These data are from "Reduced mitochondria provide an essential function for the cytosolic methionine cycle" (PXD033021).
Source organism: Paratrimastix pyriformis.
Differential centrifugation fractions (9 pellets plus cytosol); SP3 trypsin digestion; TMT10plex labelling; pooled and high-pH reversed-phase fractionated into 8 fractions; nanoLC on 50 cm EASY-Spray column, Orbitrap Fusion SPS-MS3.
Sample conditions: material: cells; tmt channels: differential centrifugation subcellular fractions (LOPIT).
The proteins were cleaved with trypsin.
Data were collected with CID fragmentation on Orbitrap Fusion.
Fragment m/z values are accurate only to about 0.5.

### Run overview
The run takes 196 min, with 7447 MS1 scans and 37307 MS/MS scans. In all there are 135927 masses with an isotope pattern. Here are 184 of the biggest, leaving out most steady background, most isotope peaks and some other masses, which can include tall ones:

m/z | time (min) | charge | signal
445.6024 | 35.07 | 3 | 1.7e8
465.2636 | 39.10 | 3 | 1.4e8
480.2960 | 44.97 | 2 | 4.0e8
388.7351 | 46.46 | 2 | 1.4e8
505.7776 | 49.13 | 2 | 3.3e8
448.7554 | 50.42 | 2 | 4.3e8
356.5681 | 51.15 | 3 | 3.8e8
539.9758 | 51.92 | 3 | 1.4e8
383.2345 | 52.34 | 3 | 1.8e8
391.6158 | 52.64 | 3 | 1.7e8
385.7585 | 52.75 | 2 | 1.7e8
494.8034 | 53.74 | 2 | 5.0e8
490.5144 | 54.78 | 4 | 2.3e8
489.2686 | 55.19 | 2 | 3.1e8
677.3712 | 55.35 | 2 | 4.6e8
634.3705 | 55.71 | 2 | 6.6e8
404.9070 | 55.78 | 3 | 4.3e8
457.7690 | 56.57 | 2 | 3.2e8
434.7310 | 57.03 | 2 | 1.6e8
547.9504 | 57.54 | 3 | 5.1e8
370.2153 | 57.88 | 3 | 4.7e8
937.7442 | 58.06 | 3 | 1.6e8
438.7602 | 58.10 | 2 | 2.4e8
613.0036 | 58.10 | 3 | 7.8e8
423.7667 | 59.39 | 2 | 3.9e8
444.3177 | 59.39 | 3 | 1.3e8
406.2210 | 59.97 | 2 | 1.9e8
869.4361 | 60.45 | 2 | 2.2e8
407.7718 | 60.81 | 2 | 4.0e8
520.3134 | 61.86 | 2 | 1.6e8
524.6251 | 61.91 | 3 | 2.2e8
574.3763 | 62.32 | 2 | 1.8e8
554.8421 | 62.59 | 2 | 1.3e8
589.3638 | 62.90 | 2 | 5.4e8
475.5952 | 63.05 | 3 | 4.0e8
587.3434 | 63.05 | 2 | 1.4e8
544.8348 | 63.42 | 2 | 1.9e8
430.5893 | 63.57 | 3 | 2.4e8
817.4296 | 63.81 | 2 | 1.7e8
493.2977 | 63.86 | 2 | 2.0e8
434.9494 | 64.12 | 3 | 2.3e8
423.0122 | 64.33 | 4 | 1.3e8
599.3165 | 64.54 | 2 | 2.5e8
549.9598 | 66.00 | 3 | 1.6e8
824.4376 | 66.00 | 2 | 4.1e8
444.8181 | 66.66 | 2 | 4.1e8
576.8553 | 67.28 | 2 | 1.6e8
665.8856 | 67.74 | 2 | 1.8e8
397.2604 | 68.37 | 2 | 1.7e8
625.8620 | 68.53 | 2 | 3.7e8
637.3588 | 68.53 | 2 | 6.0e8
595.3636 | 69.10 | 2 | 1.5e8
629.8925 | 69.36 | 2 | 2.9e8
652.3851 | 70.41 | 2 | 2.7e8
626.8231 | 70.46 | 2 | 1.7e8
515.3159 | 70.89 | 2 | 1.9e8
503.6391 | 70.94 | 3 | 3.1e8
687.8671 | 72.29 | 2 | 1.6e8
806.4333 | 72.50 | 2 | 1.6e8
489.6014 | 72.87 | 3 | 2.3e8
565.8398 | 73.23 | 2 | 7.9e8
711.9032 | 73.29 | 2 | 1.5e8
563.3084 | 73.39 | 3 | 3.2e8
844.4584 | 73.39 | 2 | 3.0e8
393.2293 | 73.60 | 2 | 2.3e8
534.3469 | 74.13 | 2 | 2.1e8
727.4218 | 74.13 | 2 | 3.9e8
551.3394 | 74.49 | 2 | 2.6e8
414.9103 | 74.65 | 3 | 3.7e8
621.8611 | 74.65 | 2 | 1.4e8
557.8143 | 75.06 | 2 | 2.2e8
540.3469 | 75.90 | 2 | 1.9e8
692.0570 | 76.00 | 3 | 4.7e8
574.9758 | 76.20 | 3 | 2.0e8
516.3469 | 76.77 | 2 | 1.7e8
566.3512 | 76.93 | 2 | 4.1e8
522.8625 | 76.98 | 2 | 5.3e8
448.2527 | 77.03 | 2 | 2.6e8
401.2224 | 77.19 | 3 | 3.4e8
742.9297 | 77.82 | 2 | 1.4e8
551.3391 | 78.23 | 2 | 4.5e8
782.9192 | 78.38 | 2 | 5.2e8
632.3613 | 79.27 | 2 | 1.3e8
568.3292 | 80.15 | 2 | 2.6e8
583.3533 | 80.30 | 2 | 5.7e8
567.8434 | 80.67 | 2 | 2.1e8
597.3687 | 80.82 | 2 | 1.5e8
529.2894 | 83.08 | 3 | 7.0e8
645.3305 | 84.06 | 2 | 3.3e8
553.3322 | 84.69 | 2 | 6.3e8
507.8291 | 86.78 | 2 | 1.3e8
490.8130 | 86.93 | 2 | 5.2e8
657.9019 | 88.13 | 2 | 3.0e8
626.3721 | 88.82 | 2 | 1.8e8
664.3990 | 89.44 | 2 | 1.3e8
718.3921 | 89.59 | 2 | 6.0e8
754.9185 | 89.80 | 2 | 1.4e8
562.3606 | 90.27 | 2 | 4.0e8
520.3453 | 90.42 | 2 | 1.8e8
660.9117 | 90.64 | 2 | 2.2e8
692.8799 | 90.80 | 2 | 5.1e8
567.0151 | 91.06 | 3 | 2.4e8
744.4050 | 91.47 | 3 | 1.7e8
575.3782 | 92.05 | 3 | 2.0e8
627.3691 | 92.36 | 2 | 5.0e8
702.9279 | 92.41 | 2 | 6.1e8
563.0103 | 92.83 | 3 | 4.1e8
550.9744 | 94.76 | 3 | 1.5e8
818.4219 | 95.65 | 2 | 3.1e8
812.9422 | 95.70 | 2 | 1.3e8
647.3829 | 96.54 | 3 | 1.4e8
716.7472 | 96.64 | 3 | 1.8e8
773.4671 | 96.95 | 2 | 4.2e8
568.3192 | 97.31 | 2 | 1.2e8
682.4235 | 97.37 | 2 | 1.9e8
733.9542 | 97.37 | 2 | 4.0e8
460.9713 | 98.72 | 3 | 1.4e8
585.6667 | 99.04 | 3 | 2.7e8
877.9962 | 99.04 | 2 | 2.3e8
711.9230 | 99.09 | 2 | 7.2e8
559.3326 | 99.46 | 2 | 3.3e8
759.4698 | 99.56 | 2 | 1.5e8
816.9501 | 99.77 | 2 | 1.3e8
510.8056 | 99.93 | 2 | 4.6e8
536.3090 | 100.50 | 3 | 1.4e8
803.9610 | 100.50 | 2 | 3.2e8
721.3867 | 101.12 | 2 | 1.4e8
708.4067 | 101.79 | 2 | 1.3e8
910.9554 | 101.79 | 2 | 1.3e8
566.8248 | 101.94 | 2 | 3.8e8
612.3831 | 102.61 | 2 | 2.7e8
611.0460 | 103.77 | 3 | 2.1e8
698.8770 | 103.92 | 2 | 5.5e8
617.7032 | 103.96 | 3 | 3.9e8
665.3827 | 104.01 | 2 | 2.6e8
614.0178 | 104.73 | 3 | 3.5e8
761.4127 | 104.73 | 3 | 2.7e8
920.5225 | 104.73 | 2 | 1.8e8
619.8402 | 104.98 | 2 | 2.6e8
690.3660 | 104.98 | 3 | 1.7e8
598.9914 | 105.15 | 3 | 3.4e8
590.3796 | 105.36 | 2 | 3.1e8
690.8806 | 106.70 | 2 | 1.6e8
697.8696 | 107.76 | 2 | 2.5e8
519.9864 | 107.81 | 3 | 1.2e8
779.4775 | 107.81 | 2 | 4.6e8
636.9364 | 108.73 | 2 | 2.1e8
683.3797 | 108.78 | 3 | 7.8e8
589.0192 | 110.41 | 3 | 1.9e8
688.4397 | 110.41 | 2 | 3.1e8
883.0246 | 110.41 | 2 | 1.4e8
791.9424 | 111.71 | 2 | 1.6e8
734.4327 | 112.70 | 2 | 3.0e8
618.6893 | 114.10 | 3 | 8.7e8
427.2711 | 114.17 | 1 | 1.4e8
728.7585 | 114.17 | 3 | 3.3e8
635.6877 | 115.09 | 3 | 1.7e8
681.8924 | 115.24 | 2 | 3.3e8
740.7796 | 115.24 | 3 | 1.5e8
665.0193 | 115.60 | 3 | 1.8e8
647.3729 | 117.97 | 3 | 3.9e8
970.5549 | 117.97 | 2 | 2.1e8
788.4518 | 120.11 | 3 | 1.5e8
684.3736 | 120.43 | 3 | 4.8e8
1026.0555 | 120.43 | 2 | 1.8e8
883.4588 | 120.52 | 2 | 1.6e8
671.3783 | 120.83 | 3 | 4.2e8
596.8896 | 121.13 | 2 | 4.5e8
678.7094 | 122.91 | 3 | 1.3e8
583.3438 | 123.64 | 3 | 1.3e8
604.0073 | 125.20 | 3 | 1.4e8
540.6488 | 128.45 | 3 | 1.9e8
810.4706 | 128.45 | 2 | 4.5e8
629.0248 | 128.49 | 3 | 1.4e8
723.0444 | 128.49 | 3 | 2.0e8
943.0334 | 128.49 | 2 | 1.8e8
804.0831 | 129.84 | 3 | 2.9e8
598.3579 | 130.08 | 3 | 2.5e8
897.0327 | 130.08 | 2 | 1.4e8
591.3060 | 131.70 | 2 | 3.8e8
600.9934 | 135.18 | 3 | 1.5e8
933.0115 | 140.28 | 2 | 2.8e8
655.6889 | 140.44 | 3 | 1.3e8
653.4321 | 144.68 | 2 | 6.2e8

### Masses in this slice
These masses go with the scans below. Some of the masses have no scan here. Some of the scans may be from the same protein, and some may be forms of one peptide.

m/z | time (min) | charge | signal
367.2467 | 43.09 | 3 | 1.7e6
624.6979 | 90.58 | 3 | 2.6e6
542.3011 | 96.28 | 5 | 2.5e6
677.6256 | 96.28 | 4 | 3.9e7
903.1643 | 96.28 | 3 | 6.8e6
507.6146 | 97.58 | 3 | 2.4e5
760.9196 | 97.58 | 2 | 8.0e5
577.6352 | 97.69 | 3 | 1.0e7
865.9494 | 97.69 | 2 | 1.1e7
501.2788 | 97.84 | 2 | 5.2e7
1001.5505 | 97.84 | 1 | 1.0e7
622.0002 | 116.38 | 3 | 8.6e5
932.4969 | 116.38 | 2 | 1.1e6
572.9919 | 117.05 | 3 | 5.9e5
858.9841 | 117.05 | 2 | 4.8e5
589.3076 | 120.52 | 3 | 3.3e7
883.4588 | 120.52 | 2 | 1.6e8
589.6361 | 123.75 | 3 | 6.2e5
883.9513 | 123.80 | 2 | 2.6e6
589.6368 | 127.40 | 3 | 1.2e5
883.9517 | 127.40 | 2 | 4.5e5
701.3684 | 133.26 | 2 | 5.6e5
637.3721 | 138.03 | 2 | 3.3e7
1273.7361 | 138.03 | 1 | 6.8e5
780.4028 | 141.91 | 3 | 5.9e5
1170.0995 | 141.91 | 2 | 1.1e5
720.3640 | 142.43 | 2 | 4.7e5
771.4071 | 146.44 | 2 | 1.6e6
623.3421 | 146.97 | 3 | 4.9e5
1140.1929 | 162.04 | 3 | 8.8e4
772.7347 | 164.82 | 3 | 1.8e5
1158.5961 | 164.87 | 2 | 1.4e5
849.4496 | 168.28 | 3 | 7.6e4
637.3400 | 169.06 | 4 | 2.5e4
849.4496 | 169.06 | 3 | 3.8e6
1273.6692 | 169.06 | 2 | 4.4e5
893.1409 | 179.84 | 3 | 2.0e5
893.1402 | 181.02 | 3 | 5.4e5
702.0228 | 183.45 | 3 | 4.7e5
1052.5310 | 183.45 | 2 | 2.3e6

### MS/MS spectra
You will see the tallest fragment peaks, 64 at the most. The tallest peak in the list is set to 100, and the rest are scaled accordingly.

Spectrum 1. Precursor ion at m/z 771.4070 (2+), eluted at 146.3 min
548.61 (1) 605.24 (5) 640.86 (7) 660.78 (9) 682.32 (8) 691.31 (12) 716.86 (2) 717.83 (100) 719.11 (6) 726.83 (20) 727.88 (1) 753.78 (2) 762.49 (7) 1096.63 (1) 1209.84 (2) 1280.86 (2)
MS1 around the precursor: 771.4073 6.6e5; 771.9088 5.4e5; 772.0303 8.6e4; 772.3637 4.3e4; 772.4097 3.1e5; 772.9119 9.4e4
Peptide: (+229.16)-FYAIDADAIATAA (probable, 90%)
Peak annotations: 762.49 (p-18(2+)), 1096.63 (b8), 1209.84 (b9), 1280.86 (b10)

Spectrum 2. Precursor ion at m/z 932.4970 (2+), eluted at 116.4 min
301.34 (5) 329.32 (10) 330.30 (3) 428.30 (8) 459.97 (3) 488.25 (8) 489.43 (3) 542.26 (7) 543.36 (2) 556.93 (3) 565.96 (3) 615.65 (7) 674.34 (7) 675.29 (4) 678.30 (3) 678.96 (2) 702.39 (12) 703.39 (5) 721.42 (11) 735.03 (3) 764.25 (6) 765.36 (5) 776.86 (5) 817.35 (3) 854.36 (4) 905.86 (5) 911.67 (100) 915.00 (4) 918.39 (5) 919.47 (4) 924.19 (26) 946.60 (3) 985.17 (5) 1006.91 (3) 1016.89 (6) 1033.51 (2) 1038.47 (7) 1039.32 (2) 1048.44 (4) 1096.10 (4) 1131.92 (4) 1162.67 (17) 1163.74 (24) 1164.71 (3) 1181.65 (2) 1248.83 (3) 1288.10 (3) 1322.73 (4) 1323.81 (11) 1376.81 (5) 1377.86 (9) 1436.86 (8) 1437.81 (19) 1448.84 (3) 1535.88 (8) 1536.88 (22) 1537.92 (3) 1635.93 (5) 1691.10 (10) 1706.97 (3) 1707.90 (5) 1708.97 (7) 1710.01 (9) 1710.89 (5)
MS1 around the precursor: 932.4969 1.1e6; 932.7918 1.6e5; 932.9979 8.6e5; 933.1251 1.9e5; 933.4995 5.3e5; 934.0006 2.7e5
Peptide: (+229.16)-VVNC(+57.02)PFTTVEALER (confident, 99%)
Peak annotations: 301.34 (a1), 329.32 (b1), 428.30 (b2), 459.97 (y8(2+)), 488.25 (y4), 489.43 (y4 isotope), 542.26 (b3), 543.36 (b3 isotope), 674.34 (a4), 702.39 (b4), 703.39 (b4 isotope), 817.35 (y7), 946.60 (b6), 1162.67 (y10), 1322.73 (y11), 1376.81 (b10), 1436.86 (y12), 1535.88 (y13)

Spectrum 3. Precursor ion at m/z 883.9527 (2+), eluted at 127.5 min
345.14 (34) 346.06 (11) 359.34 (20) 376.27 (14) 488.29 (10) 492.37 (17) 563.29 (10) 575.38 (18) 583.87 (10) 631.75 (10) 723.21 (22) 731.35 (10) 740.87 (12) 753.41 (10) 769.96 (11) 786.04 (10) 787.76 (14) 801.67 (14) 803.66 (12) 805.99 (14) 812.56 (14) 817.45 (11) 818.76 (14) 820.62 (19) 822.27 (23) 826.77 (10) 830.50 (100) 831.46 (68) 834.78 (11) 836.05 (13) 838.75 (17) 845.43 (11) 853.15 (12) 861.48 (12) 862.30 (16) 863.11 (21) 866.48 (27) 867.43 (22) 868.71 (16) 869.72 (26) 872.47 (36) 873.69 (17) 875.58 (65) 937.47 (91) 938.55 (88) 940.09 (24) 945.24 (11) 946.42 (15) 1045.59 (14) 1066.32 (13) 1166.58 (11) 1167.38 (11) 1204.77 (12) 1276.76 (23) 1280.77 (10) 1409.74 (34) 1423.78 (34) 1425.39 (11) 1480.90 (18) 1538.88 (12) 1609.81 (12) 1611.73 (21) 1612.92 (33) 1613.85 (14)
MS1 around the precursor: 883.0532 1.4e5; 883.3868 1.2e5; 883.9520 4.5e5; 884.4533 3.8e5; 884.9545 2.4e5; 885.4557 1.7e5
Peptide: (+229.16)-N(+0.98)FAC(+57.02)VDQTLEALR (probable, 95%)
Peak annotations: 345.14 (b1), 359.34 (y3), 488.29 (y4), 492.37 (b2), 563.29 (b3), 723.21 (b4), 812.56 (y7-18), 822.27 (b5), 830.50 (y7), 831.46 (y7 isotope), 937.47 (b6), 1166.58 (b8), 1204.77 (y10)

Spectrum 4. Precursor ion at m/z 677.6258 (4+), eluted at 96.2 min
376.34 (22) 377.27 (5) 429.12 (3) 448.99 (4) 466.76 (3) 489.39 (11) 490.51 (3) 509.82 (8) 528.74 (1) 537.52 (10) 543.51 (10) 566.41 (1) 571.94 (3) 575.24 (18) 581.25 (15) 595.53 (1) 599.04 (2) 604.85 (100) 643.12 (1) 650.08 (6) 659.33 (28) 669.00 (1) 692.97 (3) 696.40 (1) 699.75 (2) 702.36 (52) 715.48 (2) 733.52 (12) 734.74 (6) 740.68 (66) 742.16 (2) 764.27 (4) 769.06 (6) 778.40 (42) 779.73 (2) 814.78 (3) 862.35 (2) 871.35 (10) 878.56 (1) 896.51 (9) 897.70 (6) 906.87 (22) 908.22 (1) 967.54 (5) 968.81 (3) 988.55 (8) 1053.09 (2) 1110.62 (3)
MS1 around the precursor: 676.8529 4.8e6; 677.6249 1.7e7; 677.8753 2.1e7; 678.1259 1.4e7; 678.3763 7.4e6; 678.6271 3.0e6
Peptide: (+229.16)-TSHEENK(+229.16)IETIAYEDLK(+229.16) (confident, 99%)
Peak annotations: 376.34 (y1), 377.27 (y1 isotope), 448.99 (y5(2+)), 489.39 (y2), 490.51 (y2 isotope), 543.51 (b10(3+)), 581.25 (b11(3+)), 604.85 (b12(3+)), 659.33 (b13(3+)), 702.36 (b14(3+)), 715.48 (y4-18), 733.52 (y4), 740.68 (b15(3+)), 778.40 (b16(3+)), 871.35 (b11(2+)), 896.51 (y5), 897.70 (y5 isotope), 906.87 (b12(2+)), 967.54 (y6)

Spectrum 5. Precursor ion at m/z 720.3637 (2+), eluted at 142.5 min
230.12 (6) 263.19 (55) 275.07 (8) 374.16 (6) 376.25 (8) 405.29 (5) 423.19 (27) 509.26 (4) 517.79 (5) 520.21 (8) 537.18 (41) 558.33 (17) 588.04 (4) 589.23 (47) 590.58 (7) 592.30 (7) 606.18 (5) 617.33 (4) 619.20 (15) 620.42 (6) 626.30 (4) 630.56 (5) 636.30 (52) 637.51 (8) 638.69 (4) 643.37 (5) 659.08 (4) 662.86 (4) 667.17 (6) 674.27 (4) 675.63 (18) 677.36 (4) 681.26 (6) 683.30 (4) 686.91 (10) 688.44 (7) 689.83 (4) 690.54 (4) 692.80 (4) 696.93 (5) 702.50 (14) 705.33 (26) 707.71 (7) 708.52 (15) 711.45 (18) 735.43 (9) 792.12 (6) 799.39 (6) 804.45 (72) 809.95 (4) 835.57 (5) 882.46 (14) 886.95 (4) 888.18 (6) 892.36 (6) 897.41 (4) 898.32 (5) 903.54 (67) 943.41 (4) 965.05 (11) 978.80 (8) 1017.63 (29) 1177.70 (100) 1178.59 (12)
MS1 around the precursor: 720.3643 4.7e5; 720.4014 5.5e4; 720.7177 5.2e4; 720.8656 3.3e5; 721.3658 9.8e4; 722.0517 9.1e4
Peptide: (+229.16)-DGGVFVVNC(+57.02)PF (confident, 99%)
Peak annotations: 263.19 (y2), 374.16 (a2), 423.19 (y3), 520.21 (y4-17), 537.18 (y4), 558.33 (b4), 619.20 (y5-17), 636.30 (y5), 677.36 (a5), 705.33 (b5), 711.45 (p-18(2+)), 735.43 (y6), 804.45 (b6), 882.46 (y7), 903.54 (b7), 1017.63 (b8), 1177.70 (b9), 1178.59 (b9 isotope)

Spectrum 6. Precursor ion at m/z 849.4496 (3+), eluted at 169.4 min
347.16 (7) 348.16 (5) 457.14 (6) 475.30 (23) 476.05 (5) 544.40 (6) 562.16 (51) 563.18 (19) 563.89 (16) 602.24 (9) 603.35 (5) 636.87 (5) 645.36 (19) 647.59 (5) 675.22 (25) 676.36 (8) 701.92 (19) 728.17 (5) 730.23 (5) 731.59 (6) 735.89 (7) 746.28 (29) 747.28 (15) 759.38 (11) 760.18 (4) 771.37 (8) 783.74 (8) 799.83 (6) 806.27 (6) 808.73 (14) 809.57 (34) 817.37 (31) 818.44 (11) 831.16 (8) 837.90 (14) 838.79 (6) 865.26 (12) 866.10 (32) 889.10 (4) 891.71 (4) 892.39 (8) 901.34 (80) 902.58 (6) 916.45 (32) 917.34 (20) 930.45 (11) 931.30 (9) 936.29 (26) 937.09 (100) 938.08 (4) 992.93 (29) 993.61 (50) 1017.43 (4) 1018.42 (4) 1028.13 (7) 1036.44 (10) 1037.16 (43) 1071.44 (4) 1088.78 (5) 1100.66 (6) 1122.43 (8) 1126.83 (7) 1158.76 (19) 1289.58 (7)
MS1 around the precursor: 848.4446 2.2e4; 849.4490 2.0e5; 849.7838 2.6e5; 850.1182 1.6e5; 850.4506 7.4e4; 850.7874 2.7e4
Peptide: (+229.16)-EQGSVGEPLYLDVLAALSQN(+0.98)GR (probable, 90%)
Peak annotations: 347.16 (y3), 457.14 (y4-18), 475.30 (y4), 562.16 (y5), 563.18 (y5 isotope), 563.89 (y11-18(2+) or b9(2+)), 645.36 (b10(2+)), 675.22 (y6), 676.36 (y6 isotope), 701.92 (b11(2+) or y13-18(2+)), 730.23 (b5), 746.28 (y7), 747.28 (y7 isotope), 759.38 (b12(2+) or a6), 799.83 (b13-18(2+)), 808.73 (b13(2+)), 817.37 (y8), 818.44 (y8 isotope), 865.26 (b14(2+)), 901.34 (b15(2+)), 916.45 (b7), 917.34 (b7 isotope), 930.45 (y9), 936.29 (b16(2+)), 992.93 (b17(2+) or y19-18(2+)), 1036.44 (b18(2+)), 1100.66 (b19(2+)), 1289.58 (b10)

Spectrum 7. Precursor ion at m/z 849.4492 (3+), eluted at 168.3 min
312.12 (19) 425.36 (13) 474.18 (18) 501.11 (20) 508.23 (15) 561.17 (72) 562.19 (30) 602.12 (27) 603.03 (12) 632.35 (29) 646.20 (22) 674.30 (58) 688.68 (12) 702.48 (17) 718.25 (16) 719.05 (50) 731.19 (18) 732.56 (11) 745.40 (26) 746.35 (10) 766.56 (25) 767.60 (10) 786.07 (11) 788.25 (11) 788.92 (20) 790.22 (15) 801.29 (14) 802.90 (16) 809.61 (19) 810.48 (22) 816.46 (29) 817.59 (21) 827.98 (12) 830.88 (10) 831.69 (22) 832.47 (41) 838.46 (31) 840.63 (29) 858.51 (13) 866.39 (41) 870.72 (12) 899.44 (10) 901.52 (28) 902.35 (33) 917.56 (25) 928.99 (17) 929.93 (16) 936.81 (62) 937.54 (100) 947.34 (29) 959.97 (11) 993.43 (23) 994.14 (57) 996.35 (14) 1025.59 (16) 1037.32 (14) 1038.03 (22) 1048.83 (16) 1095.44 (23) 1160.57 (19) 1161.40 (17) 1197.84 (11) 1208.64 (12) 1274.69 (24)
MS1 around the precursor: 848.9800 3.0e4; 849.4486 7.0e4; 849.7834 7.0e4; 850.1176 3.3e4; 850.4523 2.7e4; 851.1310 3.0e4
Peptide: (+229.16)-EQ(+0.98)GSVGEPLYLDVLAALSQNGR (probable, 90%)
Peak annotations: 474.18 (y4), 561.17 (y5), 562.19 (y5 isotope), 632.35 (b4), 674.30 (y6), 702.48 (b11(2+)), 745.40 (y7), 746.35 (y7 isotope), 809.61 (b13(2+)), 816.46 (y8), 866.39 (b14(2+)), 899.44 (b7-18), 901.52 (b15(2+)), 917.56 (b7), 936.81 (b16(2+)), 1037.32 (b18(2+))

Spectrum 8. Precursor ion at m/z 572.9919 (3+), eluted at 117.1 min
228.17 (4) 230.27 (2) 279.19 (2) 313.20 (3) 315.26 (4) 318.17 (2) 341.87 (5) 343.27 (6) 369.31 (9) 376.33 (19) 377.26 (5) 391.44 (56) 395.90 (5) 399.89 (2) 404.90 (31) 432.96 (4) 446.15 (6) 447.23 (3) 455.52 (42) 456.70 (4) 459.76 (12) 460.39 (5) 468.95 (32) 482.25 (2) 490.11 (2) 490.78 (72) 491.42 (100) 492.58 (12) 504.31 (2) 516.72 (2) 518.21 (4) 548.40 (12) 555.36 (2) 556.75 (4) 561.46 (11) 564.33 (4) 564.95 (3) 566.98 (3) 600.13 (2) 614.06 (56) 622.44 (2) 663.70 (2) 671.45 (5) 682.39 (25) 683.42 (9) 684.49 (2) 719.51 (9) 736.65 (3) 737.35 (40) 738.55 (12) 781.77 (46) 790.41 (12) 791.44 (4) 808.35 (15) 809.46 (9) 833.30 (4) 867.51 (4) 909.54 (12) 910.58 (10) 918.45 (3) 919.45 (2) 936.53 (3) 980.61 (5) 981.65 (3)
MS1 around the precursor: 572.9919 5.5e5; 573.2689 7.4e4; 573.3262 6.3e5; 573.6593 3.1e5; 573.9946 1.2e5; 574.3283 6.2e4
Peptide: (+229.16)-IPELVQAN(+0.98)MDK(+229.16) (confident, 99%)
Peak annotations: 315.26 (a1), 343.27 (b1), 369.31 (y4(2+)), 376.33 (y1), 377.26 (y1 isotope), 391.44 (b5(2+)), 404.90 (y5(2+)), 455.52 (b6(2+)), 459.76 (y6-18(2+)), 468.95 (y6(2+)), 490.78 (b7(2+)), 491.42 (y2), 492.58 (y2 isotope), 518.21 (y7(2+)), 548.40 (b8(2+)), 614.06 (b9(2+)), 622.44 (y3), 671.45 (b10(2+)), 682.39 (b4), 683.42 (b4 isotope), 737.35 (y4), 790.41 (y5-18), 791.44 (y5-18 isotope), 808.35 (y5), 809.46 (y5 isotope), 909.54 (b6), 936.53 (y6), 980.61 (b7), 981.65 (b7 isotope)

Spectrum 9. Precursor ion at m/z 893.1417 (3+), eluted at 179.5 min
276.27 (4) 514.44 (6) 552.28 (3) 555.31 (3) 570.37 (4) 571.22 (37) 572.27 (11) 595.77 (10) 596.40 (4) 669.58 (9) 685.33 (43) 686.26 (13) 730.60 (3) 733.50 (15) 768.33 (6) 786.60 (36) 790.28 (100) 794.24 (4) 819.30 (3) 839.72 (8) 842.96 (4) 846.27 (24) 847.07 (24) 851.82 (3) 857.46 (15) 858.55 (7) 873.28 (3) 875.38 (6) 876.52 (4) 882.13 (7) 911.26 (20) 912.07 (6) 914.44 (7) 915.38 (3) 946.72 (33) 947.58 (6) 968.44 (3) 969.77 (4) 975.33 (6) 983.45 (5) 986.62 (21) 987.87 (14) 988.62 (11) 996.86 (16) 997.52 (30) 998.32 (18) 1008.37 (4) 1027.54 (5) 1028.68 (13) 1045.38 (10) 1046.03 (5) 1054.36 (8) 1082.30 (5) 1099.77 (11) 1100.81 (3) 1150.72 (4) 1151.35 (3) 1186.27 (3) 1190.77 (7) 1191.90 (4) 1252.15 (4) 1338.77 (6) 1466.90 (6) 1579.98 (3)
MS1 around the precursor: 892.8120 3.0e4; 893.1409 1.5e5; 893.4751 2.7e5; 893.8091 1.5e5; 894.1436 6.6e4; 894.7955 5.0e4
Peptide: (+229.16)-GLVDDANIYFQLLEATNPIAN(+0.98)R (possible, 45%); (+229.16)-GLVDDANIYFQLLEATN(+0.98)PIANR (possible, 40%)
The site of the modification is ambiguous.
Peak annotations for the leading candidate: 571.22 (y5), 572.27 (y5 isotope), 596.40 (b4-18), 669.58 (b10(2+)), 685.33 (y6), 686.26 (y6 isotope), 733.50 (b11(2+)), 786.60 (y7), 790.28 (b12(2+)), 846.27 (b13(2+)), 857.46 (y8), 858.55 (y8 isotope), 911.26 (b14(2+)), 914.44 (b7), 915.38 (b7 isotope), 946.72 (b15(2+)), 968.44 (y9-18), 975.33 (y17(2+)), 986.62 (y9), 997.52 (b16(2+)), 1027.54 (b8), 1045.38 (b17-18(2+)), 1054.36 (b17(2+)), 1099.77 (y10), 1100.81 (y10 isotope), 1190.77 (b9), 1191.90 (b9 isotope), 1252.15 (b21(2+))

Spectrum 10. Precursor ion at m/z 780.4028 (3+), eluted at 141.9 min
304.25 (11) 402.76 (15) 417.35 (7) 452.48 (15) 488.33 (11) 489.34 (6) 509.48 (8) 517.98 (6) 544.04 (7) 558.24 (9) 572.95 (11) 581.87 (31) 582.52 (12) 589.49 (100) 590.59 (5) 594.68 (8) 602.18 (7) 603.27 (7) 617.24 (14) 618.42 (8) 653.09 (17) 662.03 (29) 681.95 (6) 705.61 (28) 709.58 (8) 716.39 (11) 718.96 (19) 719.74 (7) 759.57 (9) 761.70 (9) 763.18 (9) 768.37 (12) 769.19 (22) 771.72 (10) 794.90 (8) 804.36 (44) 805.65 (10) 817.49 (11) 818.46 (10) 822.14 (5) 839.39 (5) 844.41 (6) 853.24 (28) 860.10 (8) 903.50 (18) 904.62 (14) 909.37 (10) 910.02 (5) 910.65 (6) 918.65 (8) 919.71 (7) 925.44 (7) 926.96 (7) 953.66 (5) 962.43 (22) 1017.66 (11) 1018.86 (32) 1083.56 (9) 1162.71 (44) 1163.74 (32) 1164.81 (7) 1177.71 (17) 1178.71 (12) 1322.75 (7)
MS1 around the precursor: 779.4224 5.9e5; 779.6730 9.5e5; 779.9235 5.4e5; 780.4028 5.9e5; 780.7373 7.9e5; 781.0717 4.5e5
Against scan 2, this peptide measures about 475.21 Da heavier. Shared peaks include that scan's y4, y7, y10 and y11. Shifted by that mass: that scan's b1 to 804.36 (b6 here), b2 to 903.50 (b7 here), b3 to 1017.66 (b8 here), b4 to 1177.71 (b9 here).
Peptide: (+229.16)-DGGVFVVNC(+57.02)PFTTVEALER (confident, 99%)
Peak annotations: 304.25 (y2), 417.35 (y3), 452.48 (b7(2+)), 488.33 (y4), 558.24 (b4), 572.95 (y10-18(2+)), 581.87 (y10(2+)), 589.49 (b9(2+)), 617.24 (y5), 653.09 (y11-18(2+)), 662.03 (y11(2+)), 705.61 (b5), 716.39 (y6), 718.96 (y12(2+)), 759.57 (y13-18(2+)), 768.37 (y13(2+)), 804.36 (b6), 817.49 (y7), 853.24 (b14-18(2+)), 903.50 (b7), 918.65 (y8), 962.43 (b16(2+)), 1017.66 (b8), 1018.86 (b17(2+)), 1162.71 (y10), 1163.74 (y10 isotope), 1177.71 (b9), 1178.71 (b9 isotope), 1322.75 (y11)

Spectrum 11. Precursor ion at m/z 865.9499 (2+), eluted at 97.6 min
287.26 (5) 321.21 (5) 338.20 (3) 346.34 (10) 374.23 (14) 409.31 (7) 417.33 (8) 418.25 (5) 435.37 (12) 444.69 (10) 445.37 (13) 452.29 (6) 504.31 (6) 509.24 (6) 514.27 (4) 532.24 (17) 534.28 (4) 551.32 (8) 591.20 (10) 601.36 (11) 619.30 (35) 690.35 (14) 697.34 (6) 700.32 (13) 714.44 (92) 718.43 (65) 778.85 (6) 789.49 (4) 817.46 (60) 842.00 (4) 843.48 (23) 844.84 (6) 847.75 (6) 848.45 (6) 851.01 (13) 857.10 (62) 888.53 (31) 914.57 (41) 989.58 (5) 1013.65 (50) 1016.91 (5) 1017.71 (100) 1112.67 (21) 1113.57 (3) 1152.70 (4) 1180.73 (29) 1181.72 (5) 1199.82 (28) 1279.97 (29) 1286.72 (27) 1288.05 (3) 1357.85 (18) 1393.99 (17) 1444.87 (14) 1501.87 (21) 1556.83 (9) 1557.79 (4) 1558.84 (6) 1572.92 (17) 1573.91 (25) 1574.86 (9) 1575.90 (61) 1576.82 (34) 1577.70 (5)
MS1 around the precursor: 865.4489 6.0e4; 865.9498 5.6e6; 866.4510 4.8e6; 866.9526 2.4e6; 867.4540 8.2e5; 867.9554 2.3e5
Peptide: (+229.16)-GSASSVVAEYVNYR (confident, 99%)
Peak annotations: 287.26 (b1), 321.21 (y2-17), 338.20 (y2), 346.34 (a2), 374.23 (b2), 417.33 (a3), 435.37 (y3-17), 445.37 (b3), 452.29 (y3), 504.31 (a4), 514.27 (b4-18), 532.24 (b4), 534.28 (y4-17), 551.32 (y4), 601.36 (b5-18), 619.30 (b5), 690.35 (a6), 697.34 (y5-17), 700.32 (b6-18), 714.44 (y5), 718.43 (b6), 789.49 (a7), 817.46 (b7), 843.48 (y6), 857.10 (p-18(2+)), 888.53 (b8), 914.57 (y7), 989.58 (a9), 1013.65 (y8), 1017.71 (b9), 1112.67 (y9), 1113.57 (y9 isotope), 1152.70 (a10), 1180.73 (b10), 1199.82 (y10), 1279.97 (b11), 1286.72 (y11), 1357.85 (y12), 1393.99 (b12), 1444.87 (y13), 1556.83 (b13), 1557.79 (b13 isotope)

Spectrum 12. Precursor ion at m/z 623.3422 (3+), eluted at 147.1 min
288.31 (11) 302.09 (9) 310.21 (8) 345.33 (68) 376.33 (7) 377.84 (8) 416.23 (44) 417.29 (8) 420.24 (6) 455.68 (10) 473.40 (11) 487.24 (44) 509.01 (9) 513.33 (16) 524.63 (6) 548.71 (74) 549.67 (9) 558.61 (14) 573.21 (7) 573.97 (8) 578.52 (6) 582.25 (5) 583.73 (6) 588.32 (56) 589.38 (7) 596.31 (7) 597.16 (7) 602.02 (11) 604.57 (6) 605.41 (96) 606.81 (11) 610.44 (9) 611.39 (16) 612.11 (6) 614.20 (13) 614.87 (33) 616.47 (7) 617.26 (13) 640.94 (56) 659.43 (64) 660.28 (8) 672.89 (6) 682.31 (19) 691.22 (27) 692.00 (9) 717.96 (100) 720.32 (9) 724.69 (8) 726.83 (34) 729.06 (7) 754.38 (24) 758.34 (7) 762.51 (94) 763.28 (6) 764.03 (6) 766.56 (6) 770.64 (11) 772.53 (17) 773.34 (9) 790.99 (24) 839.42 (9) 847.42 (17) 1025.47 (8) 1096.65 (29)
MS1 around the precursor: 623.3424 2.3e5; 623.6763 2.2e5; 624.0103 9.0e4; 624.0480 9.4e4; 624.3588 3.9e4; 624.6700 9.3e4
Peptide: (+229.16)-FYAIDADAIATAAGLR (confident, 99%)
Peak annotations: 288.31 (y2), 345.33 (y3), 377.84 (y8-18(2+)), 416.23 (y4), 417.29 (y4 isotope), 487.24 (y5), 548.71 (b8(2+)), 588.32 (y6), 589.38 (y6 isotope), 605.41 (b9(2+)), 611.39 (b3), 640.94 (b10(2+)), 659.43 (y7), 660.28 (y7 isotope), 717.96 (b12-18(2+)), 726.83 (b12(2+)), 762.51 (b13(2+)), 772.53 (y8), 773.34 (y8 isotope), 790.99 (b14(2+)), 839.42 (b5), 847.42 (b15(2+)), 1025.47 (b7), 1096.65 (b8)

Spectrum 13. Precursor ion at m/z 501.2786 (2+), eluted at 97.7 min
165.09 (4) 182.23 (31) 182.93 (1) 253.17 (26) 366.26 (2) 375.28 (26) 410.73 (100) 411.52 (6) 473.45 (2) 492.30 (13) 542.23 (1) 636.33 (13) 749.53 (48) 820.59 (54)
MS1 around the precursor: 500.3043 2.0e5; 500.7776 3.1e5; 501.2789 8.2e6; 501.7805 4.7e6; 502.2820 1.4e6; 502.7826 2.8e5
Peptide: (+229.16)-AATYIAY (confident, 99%)
Peak annotations: 165.09 (y1-17), 182.23 (y1), 253.17 (y2), 366.26 (y3), 473.45 (b3), 492.30 (p-18(2+)), 636.33 (b4), 749.53 (b5), 820.59 (b6)

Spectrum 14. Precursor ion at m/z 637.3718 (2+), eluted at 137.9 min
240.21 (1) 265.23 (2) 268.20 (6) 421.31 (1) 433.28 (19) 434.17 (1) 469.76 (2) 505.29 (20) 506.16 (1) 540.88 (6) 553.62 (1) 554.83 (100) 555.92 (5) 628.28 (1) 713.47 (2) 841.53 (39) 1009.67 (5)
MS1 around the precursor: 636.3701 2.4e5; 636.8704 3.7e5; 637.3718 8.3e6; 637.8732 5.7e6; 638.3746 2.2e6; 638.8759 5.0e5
Peptide: (+229.16)-IAGELQPAVF (probable, 90%)
Peak annotations: 265.23 (y2), 433.28 (y4), 434.17 (y4 isotope), 713.47 (b5), 841.53 (b6), 1009.67 (b8)

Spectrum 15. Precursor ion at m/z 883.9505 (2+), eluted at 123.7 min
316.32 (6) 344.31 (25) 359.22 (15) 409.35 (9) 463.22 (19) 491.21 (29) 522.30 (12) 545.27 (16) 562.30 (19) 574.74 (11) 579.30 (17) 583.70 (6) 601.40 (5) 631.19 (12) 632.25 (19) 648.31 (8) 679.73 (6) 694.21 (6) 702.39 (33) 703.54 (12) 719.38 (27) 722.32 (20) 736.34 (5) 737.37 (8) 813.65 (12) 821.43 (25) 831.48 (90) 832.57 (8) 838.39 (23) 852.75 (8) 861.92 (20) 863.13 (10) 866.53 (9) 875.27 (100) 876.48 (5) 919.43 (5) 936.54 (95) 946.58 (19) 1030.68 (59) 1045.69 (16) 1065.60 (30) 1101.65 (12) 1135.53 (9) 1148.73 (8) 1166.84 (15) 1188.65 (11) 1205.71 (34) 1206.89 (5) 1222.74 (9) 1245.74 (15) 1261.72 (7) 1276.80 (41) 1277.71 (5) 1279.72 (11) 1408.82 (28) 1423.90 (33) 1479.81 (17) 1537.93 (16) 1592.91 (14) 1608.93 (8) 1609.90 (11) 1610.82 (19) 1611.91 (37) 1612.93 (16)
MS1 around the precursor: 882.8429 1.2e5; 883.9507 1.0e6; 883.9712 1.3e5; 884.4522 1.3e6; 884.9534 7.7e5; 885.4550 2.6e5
Peptide: (+229.16)-NFAC(+57.02)VDQ(+0.98)TLEALR (confident, 99%)
Peak annotations: 316.32 (a1), 344.31 (b1), 359.22 (y3), 463.22 (a2), 491.21 (b2), 545.27 (b3-17), 562.30 (b3), 601.40 (y5), 694.21 (a4), 702.39 (y6), 703.54 (y6 isotope), 722.32 (b4), 821.43 (b5), 831.48 (y7), 832.57 (y7 isotope), 875.27 (p-18(2+)), 919.43 (b6-17), 936.54 (b6), 946.58 (y8), 1045.69 (y9), 1065.60 (b7), 1148.73 (b8-18), 1166.84 (b8), 1188.65 (y10-17), 1205.71 (y10), 1206.89 (y10 isotope), 1261.72 (b9-18), 1276.80 (y11), 1277.71 (y11 isotope), 1279.72 (b9), 1408.82 (b10), 1423.90 (y12), 1479.81 (b11), 1592.91 (b12)

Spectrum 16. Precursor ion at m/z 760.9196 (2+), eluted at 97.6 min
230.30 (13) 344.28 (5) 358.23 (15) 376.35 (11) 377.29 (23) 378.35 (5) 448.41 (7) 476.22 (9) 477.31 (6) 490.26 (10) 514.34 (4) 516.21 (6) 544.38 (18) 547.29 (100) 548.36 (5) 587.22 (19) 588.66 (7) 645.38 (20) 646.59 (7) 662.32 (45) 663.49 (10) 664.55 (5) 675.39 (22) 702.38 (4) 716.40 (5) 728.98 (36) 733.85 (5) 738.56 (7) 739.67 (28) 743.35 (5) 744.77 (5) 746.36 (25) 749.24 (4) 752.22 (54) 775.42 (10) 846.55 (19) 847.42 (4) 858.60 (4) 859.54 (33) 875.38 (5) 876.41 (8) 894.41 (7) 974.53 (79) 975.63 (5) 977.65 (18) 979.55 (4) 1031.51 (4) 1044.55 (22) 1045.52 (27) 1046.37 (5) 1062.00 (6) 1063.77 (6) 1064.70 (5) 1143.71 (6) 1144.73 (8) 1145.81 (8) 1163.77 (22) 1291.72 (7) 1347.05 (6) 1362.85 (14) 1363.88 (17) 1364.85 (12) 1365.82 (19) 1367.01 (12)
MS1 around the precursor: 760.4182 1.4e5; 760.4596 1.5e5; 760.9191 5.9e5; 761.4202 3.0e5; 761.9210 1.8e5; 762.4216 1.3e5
Peptide: (+229.16)-QWMAIDGNK(+229.16) (confident, 99%)
Peak annotations: 358.23 (b1), 376.35 (y1), 490.26 (y2), 544.38 (b2), 547.29 (y3), 548.36 (y3 isotope), 645.38 (y4-17), 662.32 (y4), 663.49 (y4 isotope), 675.39 (b3), 746.36 (b4), 752.22 (p-18(2+)), 775.42 (y5), 846.55 (y6), 847.42 (y6 isotope), 859.54 (b5), 974.53 (b6), 975.63 (b6 isotope), 977.65 (y7), 1031.51 (b7), 1163.77 (y8)

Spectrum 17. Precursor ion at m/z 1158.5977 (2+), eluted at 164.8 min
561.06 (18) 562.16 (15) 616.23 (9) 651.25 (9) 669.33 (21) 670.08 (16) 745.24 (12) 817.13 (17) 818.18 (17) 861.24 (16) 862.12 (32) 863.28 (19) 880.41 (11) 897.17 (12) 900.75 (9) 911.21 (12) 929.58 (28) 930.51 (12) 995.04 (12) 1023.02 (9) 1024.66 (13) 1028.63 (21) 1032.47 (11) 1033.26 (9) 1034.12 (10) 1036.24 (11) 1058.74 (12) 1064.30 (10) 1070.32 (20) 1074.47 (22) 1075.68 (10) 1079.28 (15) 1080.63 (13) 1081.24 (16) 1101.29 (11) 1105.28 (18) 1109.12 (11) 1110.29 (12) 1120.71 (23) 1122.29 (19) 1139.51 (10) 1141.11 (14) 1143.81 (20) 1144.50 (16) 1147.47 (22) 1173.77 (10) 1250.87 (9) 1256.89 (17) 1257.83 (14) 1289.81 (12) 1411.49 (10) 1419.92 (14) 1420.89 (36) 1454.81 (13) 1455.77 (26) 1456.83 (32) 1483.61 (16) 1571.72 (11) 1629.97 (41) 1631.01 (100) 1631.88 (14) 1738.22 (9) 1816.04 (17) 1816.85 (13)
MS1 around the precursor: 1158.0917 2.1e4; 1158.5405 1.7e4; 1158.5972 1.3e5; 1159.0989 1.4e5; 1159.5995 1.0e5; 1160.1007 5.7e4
Peptide: EQGSVGEPLYLDVLAALSQNGR (probable, 90%)
Peak annotations: 669.33 (b7-18), 880.41 (b9-17), 929.58 (y9), 930.51 (y9 isotope), 1028.63 (y10), 1032.47 (a10), 1143.81 (y11), 1173.77 (b11), 1256.89 (y12), 1257.83 (y12 isotope), 1419.92 (y13), 1571.72 (b15), 1629.97 (y15), 1816.04 (y17), 1816.85 (y17 isotope)

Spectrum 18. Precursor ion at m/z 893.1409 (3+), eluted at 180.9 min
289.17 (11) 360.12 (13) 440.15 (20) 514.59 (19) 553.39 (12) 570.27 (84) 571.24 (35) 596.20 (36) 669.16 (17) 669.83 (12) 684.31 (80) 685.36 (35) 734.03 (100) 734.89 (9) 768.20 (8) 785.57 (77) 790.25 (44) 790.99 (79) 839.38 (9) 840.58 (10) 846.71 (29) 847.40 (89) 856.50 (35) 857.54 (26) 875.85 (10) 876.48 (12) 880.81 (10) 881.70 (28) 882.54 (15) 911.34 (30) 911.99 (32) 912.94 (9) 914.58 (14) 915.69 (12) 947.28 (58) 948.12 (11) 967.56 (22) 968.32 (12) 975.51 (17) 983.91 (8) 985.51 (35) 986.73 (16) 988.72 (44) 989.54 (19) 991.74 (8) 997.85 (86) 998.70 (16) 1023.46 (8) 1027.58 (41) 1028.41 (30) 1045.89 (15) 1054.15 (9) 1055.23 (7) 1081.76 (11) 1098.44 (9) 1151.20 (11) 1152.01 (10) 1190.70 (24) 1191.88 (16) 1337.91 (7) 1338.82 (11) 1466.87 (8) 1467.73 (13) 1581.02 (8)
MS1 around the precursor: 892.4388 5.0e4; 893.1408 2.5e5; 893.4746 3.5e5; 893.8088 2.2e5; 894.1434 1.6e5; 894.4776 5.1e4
Peptide: (+229.16)-GLVDDANIYFQ(+0.98)LLEATNPIANR (likely, 80%); (+229.16)-GLVDDAN(+0.98)IYFQLLEATNPIANR (unlikely, 10%)
The site of the modification is ambiguous.
Peak annotations for the leading candidate: 289.17 (y2), 360.12 (y3), 553.39 (y5-17), 570.27 (y5), 571.24 (y5 isotope), 684.31 (y6), 685.36 (y6 isotope), 734.03 (b11(2+)), 785.57 (y7), 790.25 (b12(2+)), 839.38 (y8-17), 847.40 (b13(2+)), 856.50 (y8), 911.34 (b14(2+)), 914.58 (b7), 947.28 (b15(2+)), 967.56 (y9-18), 985.51 (y9), 988.72 (b16-18(2+)), 997.85 (b16(2+)), 1027.58 (b8), 1028.41 (b8 isotope), 1098.44 (y10), 1190.70 (b9), 1191.88 (b9 isotope), 1337.91 (b10), 1466.87 (b11)

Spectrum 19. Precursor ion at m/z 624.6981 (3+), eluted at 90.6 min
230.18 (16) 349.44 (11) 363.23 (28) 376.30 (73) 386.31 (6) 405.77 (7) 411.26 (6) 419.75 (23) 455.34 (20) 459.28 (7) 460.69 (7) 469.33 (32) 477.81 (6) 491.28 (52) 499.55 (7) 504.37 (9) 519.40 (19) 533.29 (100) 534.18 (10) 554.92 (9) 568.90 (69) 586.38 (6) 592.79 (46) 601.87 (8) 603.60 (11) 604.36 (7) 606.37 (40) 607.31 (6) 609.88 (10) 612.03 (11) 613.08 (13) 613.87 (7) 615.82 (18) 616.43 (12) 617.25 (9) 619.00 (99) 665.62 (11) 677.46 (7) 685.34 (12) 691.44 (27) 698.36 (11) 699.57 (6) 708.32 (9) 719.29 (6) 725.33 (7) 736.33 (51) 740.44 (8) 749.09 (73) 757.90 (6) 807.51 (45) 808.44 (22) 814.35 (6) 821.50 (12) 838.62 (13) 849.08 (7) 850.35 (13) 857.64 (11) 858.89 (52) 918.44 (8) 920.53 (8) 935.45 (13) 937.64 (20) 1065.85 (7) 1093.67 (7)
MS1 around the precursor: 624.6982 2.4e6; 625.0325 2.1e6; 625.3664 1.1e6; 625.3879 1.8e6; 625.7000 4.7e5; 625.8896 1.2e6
Relative to scan 8, this peptide measures about 155.12 Da heavier. The peaks in common include that scan's y1 and y2. Shifted by that mass, divided by the ion's charge: that scan's b5(2+) to 469.33 (b6(2+) here), b6(2+) to 533.29 (b7(2+) here), b9(2+) to 691.44 (b10(2+) here), b10(2+) to 749.09 (b11(2+) here).
Peptide: (+229.16)-RIPELVQANMDK(+229.16) (confident, 99%)
Peak annotations: 363.23 (b4(2+)), 376.30 (y1), 386.31 (b1), 419.75 (b5(2+)), 459.28 (y6-18(2+)), 469.33 (b6(2+)), 491.28 (y2), 499.55 (b2), 533.29 (b7(2+)), 568.90 (b8(2+)), 619.00 (p-18(3+)), 691.44 (b10(2+)), 719.29 (y4-17), 725.33 (b4), 736.33 (y4), 749.09 (b11(2+)), 807.51 (y5), 808.44 (y5 isotope), 821.50 (b5-17), 838.62 (b5), 918.44 (y6-17), 935.45 (y6), 937.64 (b6), 1065.85 (b7)

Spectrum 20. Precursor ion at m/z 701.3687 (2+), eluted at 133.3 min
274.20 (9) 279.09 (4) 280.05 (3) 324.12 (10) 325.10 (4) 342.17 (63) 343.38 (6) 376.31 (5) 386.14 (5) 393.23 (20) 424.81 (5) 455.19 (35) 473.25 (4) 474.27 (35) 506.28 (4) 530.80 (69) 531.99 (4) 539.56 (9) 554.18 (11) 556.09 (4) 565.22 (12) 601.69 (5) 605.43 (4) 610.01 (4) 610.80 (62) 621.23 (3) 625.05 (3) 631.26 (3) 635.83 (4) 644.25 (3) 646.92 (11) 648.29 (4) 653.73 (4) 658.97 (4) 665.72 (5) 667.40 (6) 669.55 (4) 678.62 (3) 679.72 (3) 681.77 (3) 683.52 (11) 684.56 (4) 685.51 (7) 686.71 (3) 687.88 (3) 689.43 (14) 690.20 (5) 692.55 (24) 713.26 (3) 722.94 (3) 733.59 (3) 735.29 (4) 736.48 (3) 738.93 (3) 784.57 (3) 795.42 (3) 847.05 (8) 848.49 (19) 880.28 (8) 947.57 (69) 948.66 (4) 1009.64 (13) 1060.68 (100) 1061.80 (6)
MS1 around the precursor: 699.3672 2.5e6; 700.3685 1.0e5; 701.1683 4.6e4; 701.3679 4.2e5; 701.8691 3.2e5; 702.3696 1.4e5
Peptide: (+229.16)-YPGTSLVIC(+57.02)Y (confident, 99%)
Peak annotations: 324.12 (y2-18), 342.17 (y2), 393.23 (b1), 455.19 (y3), 554.18 (y4), 648.29 (b4), 667.40 (y5), 692.55 (p-18(2+)), 848.49 (b6), 947.57 (b7), 948.66 (b7 isotope), 1009.64 (y9), 1060.68 (b8), 1061.80 (b8 isotope)

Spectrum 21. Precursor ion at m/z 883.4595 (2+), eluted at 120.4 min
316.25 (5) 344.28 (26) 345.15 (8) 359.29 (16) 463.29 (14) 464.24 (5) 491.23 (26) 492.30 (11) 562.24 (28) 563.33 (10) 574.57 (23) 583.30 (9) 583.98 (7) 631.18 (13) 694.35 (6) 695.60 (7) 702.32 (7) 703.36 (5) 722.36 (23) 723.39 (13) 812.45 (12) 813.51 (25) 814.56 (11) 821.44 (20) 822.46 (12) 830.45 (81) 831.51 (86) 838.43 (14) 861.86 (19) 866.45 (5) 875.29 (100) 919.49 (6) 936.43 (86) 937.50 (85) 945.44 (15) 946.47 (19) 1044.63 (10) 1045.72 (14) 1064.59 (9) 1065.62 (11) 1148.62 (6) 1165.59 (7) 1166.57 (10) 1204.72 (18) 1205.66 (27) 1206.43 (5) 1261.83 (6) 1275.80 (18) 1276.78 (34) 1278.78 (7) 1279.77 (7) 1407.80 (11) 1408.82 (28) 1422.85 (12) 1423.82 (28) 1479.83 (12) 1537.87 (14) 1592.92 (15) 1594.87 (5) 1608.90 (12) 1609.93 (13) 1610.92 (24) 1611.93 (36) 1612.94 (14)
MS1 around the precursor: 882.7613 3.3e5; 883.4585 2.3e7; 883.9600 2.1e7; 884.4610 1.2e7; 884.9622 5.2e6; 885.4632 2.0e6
Compared with scan 15, the neutral mass is about 0.98 Da lighter. The peaks in common include that scan's b1, b2, b3, b4, b5, b6, y3 and y6.
Peptide: (+229.16)-NFAC(+57.02)VDQTLEALR (confident, 99%)
Peak annotations: 316.25 (a1), 344.28 (b1), 359.29 (y3), 463.29 (a2), 491.23 (b2), 492.30 (b2 isotope), 562.24 (b3), 563.33 (b3 isotope), 583.30 (y5-18), 694.35 (a4), 702.32 (y6), 722.36 (b4), 723.39 (b4 isotope), 812.45 (y7-18), 813.51 (y7-17), 814.56 (y7-17 isotope), 821.44 (b5), 822.46 (b5 isotope), 830.45 (y7), 875.29 (p-17(2+)), 919.49 (b6-17), 936.43 (b6), 945.44 (y8), 1044.63 (y9), 1064.59 (b7), 1148.62 (b8-17), 1165.59 (b8), 1204.72 (y10), 1261.83 (b9-17), 1275.80 (y11), 1278.78 (b9), 1407.80 (b10), 1422.85 (y12)

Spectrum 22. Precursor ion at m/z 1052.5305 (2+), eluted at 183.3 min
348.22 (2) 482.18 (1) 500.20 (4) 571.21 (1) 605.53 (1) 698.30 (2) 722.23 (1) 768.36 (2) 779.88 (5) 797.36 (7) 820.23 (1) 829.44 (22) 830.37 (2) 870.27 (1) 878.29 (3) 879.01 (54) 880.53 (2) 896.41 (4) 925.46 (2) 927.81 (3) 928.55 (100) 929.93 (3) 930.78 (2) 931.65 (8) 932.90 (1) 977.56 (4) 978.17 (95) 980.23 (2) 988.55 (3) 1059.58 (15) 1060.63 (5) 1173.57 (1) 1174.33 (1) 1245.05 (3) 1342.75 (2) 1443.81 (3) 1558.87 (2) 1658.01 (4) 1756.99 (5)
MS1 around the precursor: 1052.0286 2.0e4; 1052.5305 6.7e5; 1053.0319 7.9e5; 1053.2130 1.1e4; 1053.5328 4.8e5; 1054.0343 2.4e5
Peptide: (+229.16)-LFDYYGAPDATDVVVVM (probable, 90%)
Peak annotations: 348.22 (y3), 605.53 (b3), 768.36 (b4), 931.65 (b5), 988.55 (b6), 1059.58 (b7), 1060.63 (b7 isotope), 1342.75 (b10), 1443.81 (b11), 1558.87 (b12), 1658.01 (b13), 1756.99 (b14)

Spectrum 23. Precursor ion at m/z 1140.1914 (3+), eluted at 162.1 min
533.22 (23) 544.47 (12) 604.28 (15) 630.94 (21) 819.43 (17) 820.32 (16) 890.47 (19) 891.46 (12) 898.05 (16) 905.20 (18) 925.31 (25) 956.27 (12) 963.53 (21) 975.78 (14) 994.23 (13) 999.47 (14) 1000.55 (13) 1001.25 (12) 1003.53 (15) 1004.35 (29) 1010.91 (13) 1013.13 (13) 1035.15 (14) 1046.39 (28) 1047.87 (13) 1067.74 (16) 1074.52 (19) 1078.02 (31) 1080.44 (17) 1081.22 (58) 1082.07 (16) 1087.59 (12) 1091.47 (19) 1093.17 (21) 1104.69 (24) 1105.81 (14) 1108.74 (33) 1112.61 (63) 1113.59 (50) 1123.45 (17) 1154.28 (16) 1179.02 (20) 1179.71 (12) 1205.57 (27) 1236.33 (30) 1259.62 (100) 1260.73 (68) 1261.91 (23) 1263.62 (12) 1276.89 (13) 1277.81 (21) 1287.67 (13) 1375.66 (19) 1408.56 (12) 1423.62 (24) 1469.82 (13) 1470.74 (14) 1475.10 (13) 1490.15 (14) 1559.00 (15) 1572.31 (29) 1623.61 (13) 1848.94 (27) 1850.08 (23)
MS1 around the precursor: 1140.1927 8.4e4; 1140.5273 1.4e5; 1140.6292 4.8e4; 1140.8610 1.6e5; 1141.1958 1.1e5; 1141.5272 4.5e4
Peptide: (+229.16)-AMSDM(+15.99)AFIFPITPASAMGENADDWATEQR (possible, 55%); (+229.16)-AM(+15.99)SDMAFIFPITPASAMGENADDWATEQR (unlikely, 30%)
The site of the modification is ambiguous.
Peak annotations for the leading candidate: 533.22 (y4), 604.28 (y5), 925.31 (y17(2+)), 975.78 (y18(2+)), 999.47 (b7), 1074.52 (y9-17), 1080.44 (y20(2+)), 1091.47 (y9), 1112.61 (b8), 1113.59 (b8 isotope), 1154.28 (y21(2+)), 1205.57 (y10), 1259.62 (b9), 1260.73 (b9 isotope), 1469.82 (b11), 1470.74 (b11 isotope), 1559.00 (b27(2+)), 1848.94 (y17), 1850.08 (y17 isotope)

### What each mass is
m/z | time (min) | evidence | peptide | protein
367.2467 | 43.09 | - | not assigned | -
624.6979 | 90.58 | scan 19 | (+229.16)-RIPELVQANMDK(+229.16) | Pyruvate:ferredoxin oxidoreductase (A0ABQ8U3W5)
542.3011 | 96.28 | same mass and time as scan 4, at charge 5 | (+229.16)-TSHEENK(+229.16)IETIAYEDLK(+229.16) | Pyruvate:ferredoxin oxidoreductase (A0ABQ8U3W5)
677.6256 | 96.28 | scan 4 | (+229.16)-TSHEENK(+229.16)IETIAYEDLK(+229.16) | Pyruvate:ferredoxin oxidoreductase (A0ABQ8U3W5)
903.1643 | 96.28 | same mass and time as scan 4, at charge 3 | (+229.16)-TSHEENK(+229.16)IETIAYEDLK(+229.16) | Pyruvate:ferredoxin oxidoreductase (A0ABQ8U3W5)
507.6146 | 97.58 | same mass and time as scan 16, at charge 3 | (+229.16)-QWMAIDGNK(+229.16) | Pyruvate:ferredoxin oxidoreductase (A0ABQ8U3W5)
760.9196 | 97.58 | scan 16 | (+229.16)-QWMAIDGNK(+229.16) | Pyruvate:ferredoxin oxidoreductase (A0ABQ8U3W5)
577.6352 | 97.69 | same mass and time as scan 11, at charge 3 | (+229.16)-GSASSVVAEYVNYR | Pyruvate:ferredoxin oxidoreductase (A0ABQ8U3W5)
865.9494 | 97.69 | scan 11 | (+229.16)-GSASSVVAEYVNYR | Pyruvate:ferredoxin oxidoreductase (A0ABQ8U3W5)
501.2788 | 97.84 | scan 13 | (+229.16)-AATYIAY | Pyruvate:ferredoxin oxidoreductase (A0ABQ8U3W5)
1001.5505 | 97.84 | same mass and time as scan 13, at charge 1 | (+229.16)-AATYIAY | Pyruvate:ferredoxin oxidoreductase (A0ABQ8U3W5)
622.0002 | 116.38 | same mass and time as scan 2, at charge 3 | (+229.16)-VVNC(+57.02)PFTTVEALER | Pyruvate:ferredoxin oxidoreductase (A0ABQ8U3W5)
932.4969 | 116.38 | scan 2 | (+229.16)-VVNC(+57.02)PFTTVEALER | Pyruvate:ferredoxin oxidoreductase (A0ABQ8U3W5)
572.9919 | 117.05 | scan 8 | (+229.16)-IPELVQAN(+0.98)MDK(+229.16) | Pyruvate:ferredoxin oxidoreductase (A0ABQ8U3W5)
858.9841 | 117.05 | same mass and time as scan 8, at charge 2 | (+229.16)-IPELVQAN(+0.98)MDK(+229.16) | Pyruvate:ferredoxin oxidoreductase (A0ABQ8U3W5)
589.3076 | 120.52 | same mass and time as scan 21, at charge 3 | (+229.16)-NFAC(+57.02)VDQTLEALR | Pyruvate:ferredoxin oxidoreductase (A0ABQ8U3W5)
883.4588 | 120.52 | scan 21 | (+229.16)-NFAC(+57.02)VDQTLEALR | Pyruvate:ferredoxin oxidoreductase (A0ABQ8U3W5)
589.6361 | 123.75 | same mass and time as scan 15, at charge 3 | (+229.16)-NFAC(+57.02)VDQ(+0.98)TLEALR | Pyruvate:ferredoxin oxidoreductase (A0ABQ8U3W5)
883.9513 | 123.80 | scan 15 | (+229.16)-NFAC(+57.02)VDQ(+0.98)TLEALR | Pyruvate:ferredoxin oxidoreductase (A0ABQ8U3W5)
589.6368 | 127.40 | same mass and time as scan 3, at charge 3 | (+229.16)-N(+0.98)FAC(+57.02)VDQTLEALR | Pyruvate:ferredoxin oxidoreductase (A0ABQ8U3W5)
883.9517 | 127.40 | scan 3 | (+229.16)-N(+0.98)FAC(+57.02)VDQTLEALR | Pyruvate:ferredoxin oxidoreductase (A0ABQ8U3W5)
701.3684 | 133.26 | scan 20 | (+229.16)-YPGTSLVIC(+57.02)Y | a variant or close relative of Pyruvate:ferredoxin oxidoreductase (A0ABQ8U3W5)
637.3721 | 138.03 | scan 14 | (+229.16)-IAGELQPAVF | Pyruvate:ferredoxin oxidoreductase (A0ABQ8U3W5)
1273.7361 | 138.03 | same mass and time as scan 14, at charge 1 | (+229.16)-IAGELQPAVF | Pyruvate:ferredoxin oxidoreductase (A0ABQ8U3W5)
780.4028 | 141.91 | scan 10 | (+229.16)-DGGVFVVNC(+57.02)PFTTVEALER | Pyruvate:ferredoxin oxidoreductase (A0ABQ8U3W5)
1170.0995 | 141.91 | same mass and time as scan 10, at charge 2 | (+229.16)-DGGVFVVNC(+57.02)PFTTVEALER | Pyruvate:ferredoxin oxidoreductase (A0ABQ8U3W5)
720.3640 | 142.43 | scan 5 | (+229.16)-DGGVFVVNC(+57.02)PF | Pyruvate:ferredoxin oxidoreductase (A0ABQ8U3W5)
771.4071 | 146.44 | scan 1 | (+229.16)-FYAIDADAIATAA | Pyruvate:ferredoxin oxidoreductase (A0ABQ8U3W5)
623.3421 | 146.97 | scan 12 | (+229.16)-FYAIDADAIATAAGLR | Pyruvate:ferredoxin oxidoreductase (A0ABQ8U3W5)
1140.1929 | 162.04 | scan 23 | (+229.16)-AMSDM(+15.99)AFIFPITPASAMGENADDWATEQR (site uncertain) | Pyruvate:ferredoxin oxidoreductase (A0ABQ8U3W5)
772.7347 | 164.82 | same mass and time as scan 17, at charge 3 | EQGSVGEPLYLDVLAALSQNGR | Pyruvate:ferredoxin oxidoreductase (A0ABQ8U3W5)
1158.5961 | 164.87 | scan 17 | EQGSVGEPLYLDVLAALSQNGR | Pyruvate:ferredoxin oxidoreductase (A0ABQ8U3W5)
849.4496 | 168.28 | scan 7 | (+229.16)-EQ(+0.98)GSVGEPLYLDVLAALSQNGR | Pyruvate:ferredoxin oxidoreductase (A0ABQ8U3W5)
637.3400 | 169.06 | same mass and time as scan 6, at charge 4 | (+229.16)-EQGSVGEPLYLDVLAALSQN(+0.98)GR | Pyruvate:ferredoxin oxidoreductase (A0ABQ8U3W5)
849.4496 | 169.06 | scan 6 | (+229.16)-EQGSVGEPLYLDVLAALSQN(+0.98)GR | Pyruvate:ferredoxin oxidoreductase (A0ABQ8U3W5)
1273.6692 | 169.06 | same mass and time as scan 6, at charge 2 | (+229.16)-EQGSVGEPLYLDVLAALSQN(+0.98)GR | Pyruvate:ferredoxin oxidoreductase (A0ABQ8U3W5)
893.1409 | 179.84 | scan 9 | (+229.16)-GLVDDANIYFQLLEATNPIAN(+0.98)R (site uncertain) | Pyruvate:ferredoxin oxidoreductase (A0ABQ8U3W5)
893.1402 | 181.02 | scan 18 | (+229.16)-GLVDDANIYFQ(+0.98)LLEATNPIANR (site uncertain) | Pyruvate:ferredoxin oxidoreductase (A0ABQ8U3W5)
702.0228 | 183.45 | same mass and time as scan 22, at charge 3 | (+229.16)-LFDYYGAPDATDVVVVM | Pyruvate:ferredoxin oxidoreductase (A0ABQ8U3W5)
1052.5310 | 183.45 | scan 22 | (+229.16)-LFDYYGAPDATDVVVVM | Pyruvate:ferredoxin oxidoreductase (A0ABQ8U3W5)

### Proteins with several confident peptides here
- Scans 1, 2, 3, 4, 5, 6, 7, 8, 9, 10, 11, 12, 13, 14, 15, 16, 17, 18, 19, 20, 21, 22 and 23: 18 peptides of Pyruvate:ferredoxin oxidoreductase (PAPYR_12211, A0ABQ8U3W5) or of its close relatives.